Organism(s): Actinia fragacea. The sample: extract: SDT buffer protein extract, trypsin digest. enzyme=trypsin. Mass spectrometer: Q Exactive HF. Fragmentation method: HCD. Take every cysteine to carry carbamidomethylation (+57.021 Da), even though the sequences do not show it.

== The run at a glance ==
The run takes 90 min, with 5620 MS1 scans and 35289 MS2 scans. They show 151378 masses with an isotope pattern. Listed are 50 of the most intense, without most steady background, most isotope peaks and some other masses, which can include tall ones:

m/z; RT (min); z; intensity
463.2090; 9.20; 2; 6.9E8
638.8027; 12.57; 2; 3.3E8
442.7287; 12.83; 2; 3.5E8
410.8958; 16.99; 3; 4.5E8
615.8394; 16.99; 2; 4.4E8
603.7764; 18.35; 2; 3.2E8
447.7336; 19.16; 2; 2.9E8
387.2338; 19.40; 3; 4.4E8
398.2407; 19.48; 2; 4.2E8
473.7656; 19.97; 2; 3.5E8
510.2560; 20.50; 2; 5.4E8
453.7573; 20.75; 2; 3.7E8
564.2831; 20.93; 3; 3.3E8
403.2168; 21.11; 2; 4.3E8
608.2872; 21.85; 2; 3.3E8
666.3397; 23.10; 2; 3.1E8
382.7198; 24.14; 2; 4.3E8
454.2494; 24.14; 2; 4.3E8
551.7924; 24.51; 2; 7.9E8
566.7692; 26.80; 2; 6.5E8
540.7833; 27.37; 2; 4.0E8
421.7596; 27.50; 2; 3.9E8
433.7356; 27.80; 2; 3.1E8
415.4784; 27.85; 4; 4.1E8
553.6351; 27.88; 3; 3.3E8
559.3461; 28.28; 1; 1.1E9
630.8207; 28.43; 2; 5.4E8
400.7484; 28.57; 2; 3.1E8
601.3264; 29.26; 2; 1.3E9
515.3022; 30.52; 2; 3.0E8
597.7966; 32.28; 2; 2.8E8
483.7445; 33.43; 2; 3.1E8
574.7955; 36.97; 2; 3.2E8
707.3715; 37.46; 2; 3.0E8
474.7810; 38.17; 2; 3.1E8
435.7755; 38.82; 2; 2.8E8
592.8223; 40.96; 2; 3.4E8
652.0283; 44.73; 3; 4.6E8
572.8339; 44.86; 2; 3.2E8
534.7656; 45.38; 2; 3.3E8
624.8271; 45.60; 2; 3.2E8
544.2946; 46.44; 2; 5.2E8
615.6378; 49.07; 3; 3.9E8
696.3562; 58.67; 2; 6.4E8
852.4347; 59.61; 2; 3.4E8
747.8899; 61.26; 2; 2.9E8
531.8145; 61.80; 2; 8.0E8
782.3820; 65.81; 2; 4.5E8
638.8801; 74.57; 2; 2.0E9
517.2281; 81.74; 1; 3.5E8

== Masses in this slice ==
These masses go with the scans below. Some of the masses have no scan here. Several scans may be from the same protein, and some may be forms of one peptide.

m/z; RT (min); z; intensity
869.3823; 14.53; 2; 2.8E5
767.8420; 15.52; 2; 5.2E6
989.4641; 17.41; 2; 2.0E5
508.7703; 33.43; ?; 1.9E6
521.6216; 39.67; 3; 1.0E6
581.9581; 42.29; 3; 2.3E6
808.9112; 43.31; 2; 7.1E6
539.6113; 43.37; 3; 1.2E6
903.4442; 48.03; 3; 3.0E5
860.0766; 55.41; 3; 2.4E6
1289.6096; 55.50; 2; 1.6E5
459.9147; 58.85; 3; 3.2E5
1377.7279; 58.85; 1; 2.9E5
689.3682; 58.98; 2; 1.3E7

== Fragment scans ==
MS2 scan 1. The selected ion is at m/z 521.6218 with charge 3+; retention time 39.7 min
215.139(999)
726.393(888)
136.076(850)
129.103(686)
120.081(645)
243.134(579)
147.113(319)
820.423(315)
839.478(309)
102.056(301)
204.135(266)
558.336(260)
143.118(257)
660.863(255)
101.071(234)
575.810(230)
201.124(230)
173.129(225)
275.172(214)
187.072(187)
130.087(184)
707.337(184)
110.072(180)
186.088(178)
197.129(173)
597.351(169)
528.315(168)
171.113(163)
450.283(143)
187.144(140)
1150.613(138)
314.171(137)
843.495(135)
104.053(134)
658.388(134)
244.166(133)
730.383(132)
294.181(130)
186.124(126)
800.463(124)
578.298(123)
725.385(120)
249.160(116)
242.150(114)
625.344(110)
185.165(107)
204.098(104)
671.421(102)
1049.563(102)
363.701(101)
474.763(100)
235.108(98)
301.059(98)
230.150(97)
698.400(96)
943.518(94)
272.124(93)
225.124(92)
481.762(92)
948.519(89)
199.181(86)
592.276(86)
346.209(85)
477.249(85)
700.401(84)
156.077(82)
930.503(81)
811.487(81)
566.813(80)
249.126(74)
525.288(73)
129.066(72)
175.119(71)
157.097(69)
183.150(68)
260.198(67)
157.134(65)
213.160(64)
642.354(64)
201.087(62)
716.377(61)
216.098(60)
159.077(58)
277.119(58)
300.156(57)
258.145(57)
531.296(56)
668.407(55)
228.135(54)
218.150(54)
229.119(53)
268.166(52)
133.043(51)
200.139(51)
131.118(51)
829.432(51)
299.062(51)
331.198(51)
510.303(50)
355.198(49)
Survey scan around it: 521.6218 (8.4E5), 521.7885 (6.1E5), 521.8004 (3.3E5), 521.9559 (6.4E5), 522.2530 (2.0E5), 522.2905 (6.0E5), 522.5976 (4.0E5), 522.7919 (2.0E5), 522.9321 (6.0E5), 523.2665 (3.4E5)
Possible peptides:
1. LEAVTTKLETMAAGK, firm
Source protein: Adenylyl cyclase-associated protein (LOC116292297, A0A6P8HGA7, Actinia tenebrosa)
Matched peaks: 101.071: int. AG-CO | 102.056: Imm-E | 104.053: Imm-M | 129.066: int. AG | 129.103: y(1)-H2O | 130.087: y(1)-NH3 | 143.118: int. AV-CO | 147.113: y(1) | 171.113: int. AV | 173.129: int. VT-CO | 186.124: y(2)-H2O | 201.087: int. EA | 201.124: int. VT | 204.135: y(2) | 215.139: a(2) | 225.124: b(2)-H2O | 230.150: int. TK | 243.134: b(2) | 258.145: y(3)-NH3 | 275.172: y(3) | 300.156: int. EAV | 314.171: b(3) | 331.198: int. TTK | 346.209: y(4) | 363.701: b(7)-NH3^2+ | 474.763: y(9)^2+ | 477.249: y(5) | 525.288: y(10)^2+ | 575.810: y(11)^2+ | 578.298: y(6) | 625.344: y(12)^2+ | 660.863: y(13)^2+ | 707.337: y(7) | 716.377: y(14)-H2O^2+ | 725.385: y(14)^2+ | 820.423: y(8) | 930.503: y(9)-H2O | 948.519: y(9) | 1049.563: y(10) | 1150.613: y(11)

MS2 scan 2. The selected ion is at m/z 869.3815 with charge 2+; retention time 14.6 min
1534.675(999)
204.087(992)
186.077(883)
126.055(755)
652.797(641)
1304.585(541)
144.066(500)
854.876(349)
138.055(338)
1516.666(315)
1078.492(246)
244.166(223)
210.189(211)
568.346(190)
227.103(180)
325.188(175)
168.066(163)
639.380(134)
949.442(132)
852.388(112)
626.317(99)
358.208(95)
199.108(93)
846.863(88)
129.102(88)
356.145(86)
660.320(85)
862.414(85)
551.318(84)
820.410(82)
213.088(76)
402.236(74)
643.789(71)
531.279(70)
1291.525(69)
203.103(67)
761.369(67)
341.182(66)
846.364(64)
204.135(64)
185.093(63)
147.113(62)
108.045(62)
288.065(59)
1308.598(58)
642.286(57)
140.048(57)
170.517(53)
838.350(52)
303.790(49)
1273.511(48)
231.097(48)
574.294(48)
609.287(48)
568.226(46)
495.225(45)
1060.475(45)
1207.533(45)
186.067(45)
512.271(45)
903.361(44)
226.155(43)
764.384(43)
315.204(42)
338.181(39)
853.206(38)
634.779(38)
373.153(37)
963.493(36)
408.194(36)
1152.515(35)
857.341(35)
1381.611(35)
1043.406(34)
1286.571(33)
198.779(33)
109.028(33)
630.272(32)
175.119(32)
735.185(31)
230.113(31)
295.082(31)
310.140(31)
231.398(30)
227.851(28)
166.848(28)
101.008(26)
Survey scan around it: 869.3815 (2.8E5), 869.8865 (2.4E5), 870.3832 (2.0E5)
Possible peptides:
1. ETPEESTTEESAPK plus O-linked sugar of composition HexNAc1 (+203.079 Da), site not determined, good
Source protein: Translocon-associated protein subunit alpha (LOC116305411, A0A6P8IVP0, Actinia tenebrosa)
Matched peaks: 129.102: y(1)-H2O | 138.055: HexNAc fragment oxonium | 144.066: HexNAc fragment oxonium | 147.113: y(1) | 168.066: HexNAc-2H2O oxonium | 186.077: HexNAc-H2O oxonium | 199.108: int. TP | 203.103: a(2) | 204.087: HexNAc oxonium | 213.088: b(2)-H2O | 226.155: y(2)-H2O | 227.103: int. PE | 231.097: b(2) | 244.166: y(2) | 310.140: b(3)-H2O | 315.204: y(3) | 356.145: int. PEE | 402.236: y(4) | 531.279: y(5) | 568.226: b(5)-H2O | 643.789: y(12)-H2O^2+ | 652.797: y(12)^2+ | 660.320: y(6) | 761.369: y(7) | 862.414: y(8) | 949.442: y(9) | 1060.475: y(10)-H2O | 1078.492: y(10) | 1207.533: y(11) | 1273.511: b(12)-H2O | 1286.571: y(12)-H2O | 1291.525: b(12) | 1304.585: y(12) | 1534.675: Y0

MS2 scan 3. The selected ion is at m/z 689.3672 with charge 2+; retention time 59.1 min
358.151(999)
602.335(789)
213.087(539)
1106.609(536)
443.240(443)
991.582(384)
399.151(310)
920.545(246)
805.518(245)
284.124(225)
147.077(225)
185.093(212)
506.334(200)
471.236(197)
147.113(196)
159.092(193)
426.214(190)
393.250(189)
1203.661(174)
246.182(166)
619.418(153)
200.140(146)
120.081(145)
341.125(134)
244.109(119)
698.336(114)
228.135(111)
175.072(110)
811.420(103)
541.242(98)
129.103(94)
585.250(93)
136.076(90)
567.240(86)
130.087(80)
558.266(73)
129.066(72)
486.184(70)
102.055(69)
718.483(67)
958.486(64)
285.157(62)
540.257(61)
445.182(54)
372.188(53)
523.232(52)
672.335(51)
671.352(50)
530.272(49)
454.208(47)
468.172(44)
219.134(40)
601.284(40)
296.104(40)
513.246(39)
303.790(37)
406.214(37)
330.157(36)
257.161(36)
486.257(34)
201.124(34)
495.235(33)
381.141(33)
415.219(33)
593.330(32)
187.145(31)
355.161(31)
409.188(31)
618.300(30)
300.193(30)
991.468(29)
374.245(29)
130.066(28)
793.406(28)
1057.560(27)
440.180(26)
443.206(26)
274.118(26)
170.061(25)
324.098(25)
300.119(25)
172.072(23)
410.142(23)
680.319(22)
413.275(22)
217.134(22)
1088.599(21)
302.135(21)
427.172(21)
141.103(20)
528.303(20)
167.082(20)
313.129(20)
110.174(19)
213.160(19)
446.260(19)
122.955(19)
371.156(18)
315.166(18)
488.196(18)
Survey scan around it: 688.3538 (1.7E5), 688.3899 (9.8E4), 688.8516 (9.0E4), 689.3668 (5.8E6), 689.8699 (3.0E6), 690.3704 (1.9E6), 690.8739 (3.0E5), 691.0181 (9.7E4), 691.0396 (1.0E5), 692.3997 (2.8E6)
Possible peptides:
1. SSPDADSVILFVK, firm
Source protein: Translocon-associated protein subunit alpha (LOC116305411, A0A6P8IVP0, Actinia tenebrosa)
Matched peaks: 120.081: Imm-F | 129.103: y(1)-H2O | 130.087: y(1)-NH3 | 147.077: a(2) | 147.113: y(1) | 175.072: b(2) | 246.182: y(2) | 284.124: int. PDA | 300.119: int. SPD | 300.193: int. SVI | 302.135: int. DSV | 371.156: int. SPDA | 374.245: int. ILF | 393.250: y(3) | 399.151: int. PDAD | 413.275: int. SVIL | 415.219: int. DSVI | 440.180: b(5)-H2O | 486.184: int. PDADS | 506.334: y(4) | 585.250: int. PDADSV | 593.330: y(11)-H2O^2+ | 602.335: y(11)^2+ | 619.418: y(5) | 718.483: y(6) | 805.518: y(7) | 920.545: y(8) | 991.582: y(9) | 1088.599: y(10)-H2O | 1106.609: y(10) | 1203.661: y(11)

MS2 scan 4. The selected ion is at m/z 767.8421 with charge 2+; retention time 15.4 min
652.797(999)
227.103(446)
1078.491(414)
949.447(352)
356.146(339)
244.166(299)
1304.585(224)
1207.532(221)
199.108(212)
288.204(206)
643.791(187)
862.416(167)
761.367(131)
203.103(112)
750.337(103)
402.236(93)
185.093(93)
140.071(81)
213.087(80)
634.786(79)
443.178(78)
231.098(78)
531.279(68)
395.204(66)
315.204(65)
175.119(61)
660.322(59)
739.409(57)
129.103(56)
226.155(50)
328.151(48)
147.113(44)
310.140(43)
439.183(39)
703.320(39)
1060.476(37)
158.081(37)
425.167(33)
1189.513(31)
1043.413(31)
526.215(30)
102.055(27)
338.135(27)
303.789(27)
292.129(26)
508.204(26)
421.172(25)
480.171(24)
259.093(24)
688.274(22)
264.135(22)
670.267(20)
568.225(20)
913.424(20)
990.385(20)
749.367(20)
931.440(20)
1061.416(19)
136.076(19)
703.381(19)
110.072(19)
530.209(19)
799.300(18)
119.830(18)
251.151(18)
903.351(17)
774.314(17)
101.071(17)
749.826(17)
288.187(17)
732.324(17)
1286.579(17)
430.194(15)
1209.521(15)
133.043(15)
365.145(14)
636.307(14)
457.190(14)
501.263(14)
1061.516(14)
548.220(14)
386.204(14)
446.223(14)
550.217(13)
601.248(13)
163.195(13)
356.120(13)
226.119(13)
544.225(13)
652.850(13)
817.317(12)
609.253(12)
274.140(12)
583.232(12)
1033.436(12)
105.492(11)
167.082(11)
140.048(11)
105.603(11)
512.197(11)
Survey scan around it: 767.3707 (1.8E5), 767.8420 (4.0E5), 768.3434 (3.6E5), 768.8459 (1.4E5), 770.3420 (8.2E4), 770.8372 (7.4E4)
Possible peptides:
1. ETPEESTTEESAPK, firm
Source protein: Translocon-associated protein subunit alpha (LOC116305411, A0A6P8IVP0, Actinia tenebrosa)
Matched peaks: 102.055: a(1) | 129.103: y(1)-H2O | 147.113: y(1) | 199.108: int. TP | 203.103: a(2) | 213.087: b(2)-H2O | 226.155: y(2)-H2O | 227.103: int. PE | 231.098: b(2) | 244.166: y(2) | 259.093: int. EE | 310.140: b(3)-H2O | 315.204: y(3) | 328.151: b(3) | 338.135: int. PEE-H2O | 356.146: int. PEE | 402.236: y(4) | 439.183: b(4)-H2O | 443.178: int. PEES | 457.190: b(4) | 531.279: y(5) | 544.225: int. PEEST | 568.225: b(5)-H2O | 643.791: y(12)-H2O^2+ | 652.797: y(12)^2+ | 660.322: y(6) | 703.320: y(13)^2+ | 761.367: y(7) | 774.314: b(7) | 862.416: y(8) | 931.440: y(9)-H2O | 949.447: y(9) | 1060.476: y(10)-H2O | 1078.491: y(10) | 1189.513: y(11)-H2O | 1207.532: y(11) | 1286.579: y(12)-H2O | 1304.585: y(12)

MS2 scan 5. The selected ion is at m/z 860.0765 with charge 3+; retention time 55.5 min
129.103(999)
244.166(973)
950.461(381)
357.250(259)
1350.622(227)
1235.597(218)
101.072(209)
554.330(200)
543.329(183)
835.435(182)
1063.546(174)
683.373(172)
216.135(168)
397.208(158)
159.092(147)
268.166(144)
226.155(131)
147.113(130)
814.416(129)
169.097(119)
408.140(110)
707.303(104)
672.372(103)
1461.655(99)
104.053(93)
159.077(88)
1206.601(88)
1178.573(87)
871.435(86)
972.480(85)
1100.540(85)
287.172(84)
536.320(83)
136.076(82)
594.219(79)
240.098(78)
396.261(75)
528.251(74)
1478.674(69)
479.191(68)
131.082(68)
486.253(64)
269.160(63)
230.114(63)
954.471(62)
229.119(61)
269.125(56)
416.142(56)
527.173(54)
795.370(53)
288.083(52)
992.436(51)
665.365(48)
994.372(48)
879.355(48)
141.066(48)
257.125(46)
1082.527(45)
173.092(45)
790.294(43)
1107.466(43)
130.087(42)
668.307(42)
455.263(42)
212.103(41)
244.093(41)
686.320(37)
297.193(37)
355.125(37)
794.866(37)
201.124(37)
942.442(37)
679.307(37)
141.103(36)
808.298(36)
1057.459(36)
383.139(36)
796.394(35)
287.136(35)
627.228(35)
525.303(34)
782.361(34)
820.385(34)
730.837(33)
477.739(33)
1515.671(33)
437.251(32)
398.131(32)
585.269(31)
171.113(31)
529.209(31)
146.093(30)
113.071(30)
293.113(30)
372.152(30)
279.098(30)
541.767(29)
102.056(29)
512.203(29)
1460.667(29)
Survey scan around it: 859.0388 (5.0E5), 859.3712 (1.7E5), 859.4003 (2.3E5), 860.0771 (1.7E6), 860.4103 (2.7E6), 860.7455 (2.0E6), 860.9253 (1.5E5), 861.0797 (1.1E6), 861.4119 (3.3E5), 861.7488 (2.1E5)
Possible peptides:
1. ASKPAVEMGTQQDGDIDYEWLPK, firm
Source protein: Translocon-associated protein subunit alpha (LOC116305411, A0A6P8IVP0, Actinia tenebrosa)
Matched peaks: 101.072: Imm-Q | 102.056: Imm-E | 104.053: Imm-M | 129.103: y(1)-H2O | 130.087: y(1)-NH3 | 131.082: a(2) | 136.076: Imm-Y | 141.066: b(2)-H2O | 141.103: int. PA-CO | 147.113: y(1) | 159.077: b(2) | 159.092: Imm-W | 169.097: int. PA | 171.113: int. AV | 201.124: int. VE-CO | 212.103: int. TQ-H2O | 216.135: int. SK | 226.155: y(2)-H2O | 229.119: int. VE | 230.114: int. TQ | 244.093: int. QD | 244.166: y(2) | 257.125: int. QQ | 268.166: int. PAV | 269.125: int. GTQ-H2O | 269.160: b(3)-H2O | 279.098: int. DY | 287.136: int. GTQ | 287.172: b(3) | 288.083: int. DGD | 293.113: int. YE | 297.193: int. KPA | 357.250: y(3) | 372.152: int. QQD | 396.261: int. KPAV | 397.208: int. PAVE | 408.140: int. DYE | 416.142: int. QDGD | 437.251: b(5)-H2O | 455.263: b(5) | 477.739: b(10)-H2O^2+ | 479.191: int. YEW | 528.251: int. PAVEM | 536.320: b(6)-H2O | 541.767: b(11)-H2O^2+ | 543.329: y(4) | 554.330: b(6) | 585.269: int. PAVEMG | 594.219: int. DYEW | 665.365: b(7)-H2O | 672.372: y(5) | 683.373: b(7) | 730.837: y(12)-H2O^2+ | 794.866: y(13)-H2O^2+ | 795.370: y(13)-H2O^2+ iso1 | 814.416: b(8) | 835.435: y(6) | 871.435: b(9) | 950.461: y(7) | 954.471: b(10)-H2O | 972.480: b(10) | 1063.546: y(8) | 1082.527: b(11)-H2O | 1100.540: b(11) | 1178.573: y(9) | 1235.597: y(10) | 1350.622: y(11) | 1460.667: y(12)-H2O | 1461.655: y(12)-NH3 | 1478.674: y(12) | 1515.671: b(15)

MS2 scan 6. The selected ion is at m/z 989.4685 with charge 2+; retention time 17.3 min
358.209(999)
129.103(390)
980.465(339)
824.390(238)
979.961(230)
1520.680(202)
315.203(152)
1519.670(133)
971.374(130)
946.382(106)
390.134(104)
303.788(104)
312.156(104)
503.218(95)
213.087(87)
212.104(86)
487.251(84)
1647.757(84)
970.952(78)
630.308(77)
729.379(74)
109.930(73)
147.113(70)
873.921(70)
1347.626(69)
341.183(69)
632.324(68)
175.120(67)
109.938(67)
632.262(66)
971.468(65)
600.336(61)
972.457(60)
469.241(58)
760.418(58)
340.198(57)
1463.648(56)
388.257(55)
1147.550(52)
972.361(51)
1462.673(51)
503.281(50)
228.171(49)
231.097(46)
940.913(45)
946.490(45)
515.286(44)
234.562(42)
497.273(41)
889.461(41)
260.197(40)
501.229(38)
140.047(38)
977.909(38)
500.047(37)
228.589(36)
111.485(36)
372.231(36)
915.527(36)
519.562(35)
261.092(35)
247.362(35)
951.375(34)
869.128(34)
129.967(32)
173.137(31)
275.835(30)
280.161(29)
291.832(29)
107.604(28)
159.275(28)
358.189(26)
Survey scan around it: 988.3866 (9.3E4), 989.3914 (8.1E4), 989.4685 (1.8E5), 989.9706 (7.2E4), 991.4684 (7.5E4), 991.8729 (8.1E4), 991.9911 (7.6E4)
Possible peptides:
1. ETVKGDAEEEEKEDQLK as its M+1 isotope, firm
Source protein: Translocon-associated protein subunit alpha (LOC116305411, A0A6P8IVP0, Actinia tenebrosa)
Matched peaks: 129.103: y(1)-H2O | 147.113: y(1) | 213.087: b(2)-H2O | 231.097: b(2) | 260.197: y(2) | 312.156: b(3)-H2O | 388.257: y(3) | 497.273: b(5)-H2O | 501.229: int. KEDQ | 503.281: y(4) | 515.286: b(5) | 630.308: b(6) | 632.324: y(5) | 760.418: y(6) | 824.390: y(14)^2+ | 873.921: y(15)^2+ | 889.461: y(7) | 979.961: precursor-H2O^2+ | 980.465: precursor-NH3^2+ | 1147.550: y(9) | 1347.626: y(11) | 1519.670: y(13) | 1520.680: y(13) iso1 | 1647.757: y(14)

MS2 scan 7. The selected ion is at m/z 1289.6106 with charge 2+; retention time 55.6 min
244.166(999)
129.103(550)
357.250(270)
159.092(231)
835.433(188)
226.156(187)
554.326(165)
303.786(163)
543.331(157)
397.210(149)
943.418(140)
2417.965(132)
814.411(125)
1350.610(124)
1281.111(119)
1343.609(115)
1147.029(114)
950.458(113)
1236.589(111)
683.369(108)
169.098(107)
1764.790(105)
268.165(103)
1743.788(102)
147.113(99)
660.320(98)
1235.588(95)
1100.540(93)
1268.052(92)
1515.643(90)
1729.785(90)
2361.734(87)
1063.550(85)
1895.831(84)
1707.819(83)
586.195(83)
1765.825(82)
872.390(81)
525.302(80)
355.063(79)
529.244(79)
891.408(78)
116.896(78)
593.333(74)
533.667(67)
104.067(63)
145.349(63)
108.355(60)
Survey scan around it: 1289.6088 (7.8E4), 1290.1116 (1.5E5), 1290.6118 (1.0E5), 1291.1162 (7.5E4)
The same neutral mass as scan 5, at another charge and at about the same time. Recurring here: scan 5's y(2), y(3), y(4), y(6), y(7), y(8), y(10) and y(11).
Possible peptides:
1. ASKPAVEMGTQQDGDIDYEWLPK, firm
Source protein: Translocon-associated protein subunit alpha (LOC116305411, A0A6P8IVP0, Actinia tenebrosa)
Matched peaks: 129.103: y(1)-H2O | 147.113: y(1) | 159.092: Imm-W | 169.098: int. PA | 226.156: y(2)-H2O | 244.166: y(2) | 268.165: int. PAV | 357.250: y(3) | 397.210: int. PAVE | 543.331: y(4) | 554.326: b(6) | 683.369: b(7) | 814.411: b(8) | 835.433: y(6) | 872.390: b(17)^2+ | 950.458: y(7) | 1063.550: y(8) | 1100.540: b(11) | 1235.588: y(10) | 1236.589: y(10) iso1 | 1281.111: precursor-NH3^2+ | 1343.609: b(13) | 1350.610: y(11) | 1707.819: y(14) | 1743.788: b(17) | 1764.790: y(15) | 1895.831: y(16)

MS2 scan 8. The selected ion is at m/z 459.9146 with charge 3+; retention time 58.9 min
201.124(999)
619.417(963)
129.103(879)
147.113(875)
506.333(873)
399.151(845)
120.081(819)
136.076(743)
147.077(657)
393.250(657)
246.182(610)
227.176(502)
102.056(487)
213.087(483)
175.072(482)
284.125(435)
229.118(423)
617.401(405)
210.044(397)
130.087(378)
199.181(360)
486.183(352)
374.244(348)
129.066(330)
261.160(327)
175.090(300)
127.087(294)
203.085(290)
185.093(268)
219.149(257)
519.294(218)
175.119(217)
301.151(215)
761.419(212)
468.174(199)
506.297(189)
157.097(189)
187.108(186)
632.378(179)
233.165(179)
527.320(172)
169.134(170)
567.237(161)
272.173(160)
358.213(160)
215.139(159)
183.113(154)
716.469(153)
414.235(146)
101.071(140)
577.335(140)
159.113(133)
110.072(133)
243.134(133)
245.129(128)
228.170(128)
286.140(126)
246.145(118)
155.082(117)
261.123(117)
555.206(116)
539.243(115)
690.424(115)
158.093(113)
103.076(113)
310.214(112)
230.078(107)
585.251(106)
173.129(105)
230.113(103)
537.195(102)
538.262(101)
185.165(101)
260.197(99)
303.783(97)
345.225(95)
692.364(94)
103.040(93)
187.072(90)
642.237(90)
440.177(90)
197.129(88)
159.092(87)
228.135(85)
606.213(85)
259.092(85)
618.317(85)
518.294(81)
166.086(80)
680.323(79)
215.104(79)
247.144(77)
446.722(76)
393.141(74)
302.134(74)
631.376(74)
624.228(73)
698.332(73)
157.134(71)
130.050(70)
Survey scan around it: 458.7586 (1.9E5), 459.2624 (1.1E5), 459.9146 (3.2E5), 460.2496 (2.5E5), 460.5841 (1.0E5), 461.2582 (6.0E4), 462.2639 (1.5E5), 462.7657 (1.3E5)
Same neutral mass as scan 3, at another charge and at about the same time. The peaks in common include that scan's b(2), y(1), y(2), y(3), y(4) and y(5).
Possible peptides:
1. SSPDADSVILFVK, firm
Source protein: Translocon-associated protein subunit alpha (LOC116305411, A0A6P8IVP0, Actinia tenebrosa)
Matched peaks: 120.081: Imm-F | 129.103: y(1)-H2O | 130.087: y(1)-NH3 | 147.077: a(2) | 147.113: y(1) | 175.072: b(2) | 197.129: y(3)^2+ | 228.170: y(2)-H2O | 246.182: y(2) | 284.125: int. PDA | 302.134: int. DSV | 310.214: y(5)^2+ | 374.244: int. ILF | 393.250: y(3) | 399.151: int. PDAD | 440.177: b(5)-H2O | 486.183: int. PDADS | 506.333: y(4) | 555.206: b(6)-H2O | 585.251: int. PDADSV | 619.417: y(5) | 642.237: b(7)-H2O

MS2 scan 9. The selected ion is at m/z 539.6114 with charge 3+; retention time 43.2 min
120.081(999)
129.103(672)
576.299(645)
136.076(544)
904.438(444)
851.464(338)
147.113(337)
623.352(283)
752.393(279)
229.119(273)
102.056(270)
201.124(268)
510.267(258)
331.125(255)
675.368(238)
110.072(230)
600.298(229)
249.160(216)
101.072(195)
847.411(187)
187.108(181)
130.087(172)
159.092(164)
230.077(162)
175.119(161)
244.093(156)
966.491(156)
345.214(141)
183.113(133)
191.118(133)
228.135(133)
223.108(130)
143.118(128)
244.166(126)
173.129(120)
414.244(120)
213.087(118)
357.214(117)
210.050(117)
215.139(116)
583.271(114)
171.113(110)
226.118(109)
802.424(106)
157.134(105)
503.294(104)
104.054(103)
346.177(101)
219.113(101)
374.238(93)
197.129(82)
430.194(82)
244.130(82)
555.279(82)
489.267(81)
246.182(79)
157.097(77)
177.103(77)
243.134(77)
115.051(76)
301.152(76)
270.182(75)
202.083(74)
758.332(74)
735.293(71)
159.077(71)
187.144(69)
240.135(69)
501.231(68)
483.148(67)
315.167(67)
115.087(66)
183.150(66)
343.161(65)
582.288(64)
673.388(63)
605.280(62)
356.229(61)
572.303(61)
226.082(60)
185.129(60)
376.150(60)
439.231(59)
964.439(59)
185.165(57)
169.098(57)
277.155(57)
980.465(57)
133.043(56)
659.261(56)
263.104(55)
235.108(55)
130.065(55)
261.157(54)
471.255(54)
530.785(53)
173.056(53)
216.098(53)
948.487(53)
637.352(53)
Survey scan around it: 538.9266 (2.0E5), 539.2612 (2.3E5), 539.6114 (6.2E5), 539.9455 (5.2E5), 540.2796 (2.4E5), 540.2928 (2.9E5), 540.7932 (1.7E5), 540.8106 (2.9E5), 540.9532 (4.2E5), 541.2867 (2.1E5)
Possible peptides:
1. VGLSNELGGDVSDQVK, firm
Source protein: Adenylyl cyclase-associated protein (LOC116292297, A0A6P8HGA7, Actinia tenebrosa)
Matched peaks: 101.072: Imm-Q | 102.056: Imm-E | 129.103: a(2) | 130.087: y(1)-NH3 | 147.113: y(1) | 157.097: b(2) | 228.135: int. LGG | 230.077: int. GGD | 246.182: y(2) | 270.182: b(3) | 315.167: int. LSN | 331.125: int. SNE | 343.161: int. DQV | 356.229: y(3)-H2O | 357.214: b(4) | 374.238: y(3) | 430.194: int. VSDQ | 471.255: b(5) | 489.267: y(4) | 572.303: a(6) | 576.299: y(5) | 582.288: b(6)-H2O | 583.271: b(6)-NH3 | 600.298: b(6) | 675.368: y(6) | 752.393: b(8)-H2O | 847.411: y(8) | 904.438: y(9)

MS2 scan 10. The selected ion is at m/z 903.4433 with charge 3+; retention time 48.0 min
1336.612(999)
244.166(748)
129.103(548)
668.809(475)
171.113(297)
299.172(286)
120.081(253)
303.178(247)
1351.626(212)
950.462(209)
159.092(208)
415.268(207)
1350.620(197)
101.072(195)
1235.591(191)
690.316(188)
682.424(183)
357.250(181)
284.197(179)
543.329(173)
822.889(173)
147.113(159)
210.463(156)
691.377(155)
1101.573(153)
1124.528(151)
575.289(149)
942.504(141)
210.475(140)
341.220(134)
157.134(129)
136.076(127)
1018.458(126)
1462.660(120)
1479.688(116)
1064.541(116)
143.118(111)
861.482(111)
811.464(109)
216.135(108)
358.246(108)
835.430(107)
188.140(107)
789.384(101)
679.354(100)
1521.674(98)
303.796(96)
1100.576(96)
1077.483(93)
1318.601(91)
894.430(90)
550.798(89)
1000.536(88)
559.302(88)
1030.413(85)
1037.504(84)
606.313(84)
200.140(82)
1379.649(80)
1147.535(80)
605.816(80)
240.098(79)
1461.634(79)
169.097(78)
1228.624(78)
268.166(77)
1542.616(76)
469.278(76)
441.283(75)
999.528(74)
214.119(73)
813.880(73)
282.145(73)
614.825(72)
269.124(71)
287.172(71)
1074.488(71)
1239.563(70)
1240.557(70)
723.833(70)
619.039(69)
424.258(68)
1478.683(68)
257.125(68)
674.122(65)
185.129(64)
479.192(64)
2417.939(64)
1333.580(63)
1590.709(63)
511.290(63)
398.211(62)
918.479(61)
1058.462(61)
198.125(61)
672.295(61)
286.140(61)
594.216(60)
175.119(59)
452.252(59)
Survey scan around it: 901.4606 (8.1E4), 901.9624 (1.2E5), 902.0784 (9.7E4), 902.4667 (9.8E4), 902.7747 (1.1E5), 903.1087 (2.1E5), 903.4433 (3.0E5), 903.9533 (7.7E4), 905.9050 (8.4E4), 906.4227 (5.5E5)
Possible peptides:
1. KASKPAVEMGTQQDGDIDYEWLPK as its M+2 isotope, fair
2. KASKPAVEMGTQQ(deam)DGDIDYEWLPK as its M+1 isotope, speculative
Source protein: Translocon-associated protein subunit alpha (LOC116305411, A0A6P8IVP0, Actinia tenebrosa)
Matched peaks under the best match: 101.072: Imm-Q | 129.103: y(1)-H2O | 136.076: Imm-Y | 147.113: y(1) | 159.092: Imm-W | 200.140: b(2) | 244.166: y(2) | 268.166: int. PAV | 286.140: int. GDI | 287.172: b(3) | 357.250: y(3) | 415.268: b(4) | 479.192: int. YEW | 543.329: y(4) | 550.798: b(11)^2+ | 594.216: int. DYEW | 605.816: b(12)-H2O^2+ | 606.313: b(12)-NH3^2+ | 614.825: b(12)^2+ | 682.424: b(7) | 811.464: b(8) | 813.880: b(16)-NH3^2+ | 835.430: y(6) | 942.504: b(9) | 950.462: y(7) | 999.528: b(10) | 1000.536: b(10) iso1 | 1100.576: b(11) | 1101.573: b(11) iso1 | 1228.624: b(12) | 1235.591: y(10) | 1333.580: y(11)-NH3 | 1350.620: y(11) | 1351.626: y(11) iso1 | 1461.634: y(12)-NH3 | 1478.683: y(12) | 1479.688: y(12) iso1

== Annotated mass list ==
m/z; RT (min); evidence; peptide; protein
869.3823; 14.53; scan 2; ETPEESTTEESAPK + O-linked sugar of composition HexNAc1 (+203.079 Da) (site open); Translocon-associated protein subunit alpha (A0A6P8IVP0)
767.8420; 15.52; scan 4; ETPEESTTEESAPK; Translocon-associated protein subunit alpha (A0A6P8IVP0)
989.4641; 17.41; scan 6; ETVKGDAEEEEKEDQLK as its M+1 isotope; Translocon-associated protein subunit alpha (A0A6P8IVP0)
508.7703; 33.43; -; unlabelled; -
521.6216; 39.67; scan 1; LEAVTTKLETMAAGK; Adenylyl cyclase-associated protein (A0A6P8HGA7)
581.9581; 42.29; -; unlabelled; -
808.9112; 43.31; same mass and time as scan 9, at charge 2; VGLSNELGGDVSDQVK; Adenylyl cyclase-associated protein (A0A6P8HGA7)
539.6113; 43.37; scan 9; VGLSNELGGDVSDQVK; Adenylyl cyclase-associated protein (A0A6P8HGA7)
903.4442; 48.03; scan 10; KASKPAVEMGTQQDGDIDYEWLPK as its M+2 isotope (uncertain); Translocon-associated protein subunit alpha (A0A6P8IVP0)
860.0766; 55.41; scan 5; ASKPAVEMGTQQDGDIDYEWLPK; Translocon-associated protein subunit alpha (A0A6P8IVP0)
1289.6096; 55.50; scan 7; ASKPAVEMGTQQDGDIDYEWLPK; Translocon-associated protein subunit alpha (A0A6P8IVP0)
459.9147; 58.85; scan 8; SSPDADSVILFVK; Translocon-associated protein subunit alpha (A0A6P8IVP0)
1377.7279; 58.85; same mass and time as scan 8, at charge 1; SSPDADSVILFVK; Translocon-associated protein subunit alpha (A0A6P8IVP0)
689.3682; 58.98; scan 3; SSPDADSVILFVK; Translocon-associated protein subunit alpha (A0A6P8IVP0)

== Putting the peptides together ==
- Scans 1 and 9: 2 peptides of Adenylyl cyclase-associated protein (LOC116292297, A0A6P8HGA7, Actinia tenebrosa). These scans cover residues 12-26 and 51-66 of its 461 residues.
- Scans 2, 3, 4, 5, 6, 7, 8 and 10: 5 peptides of Translocon-associated protein subunit alpha (LOC116305411, A0A6P8IVP0, Actinia tenebrosa). These scans cover residues 68-111 and 258-281 of its 309 residues.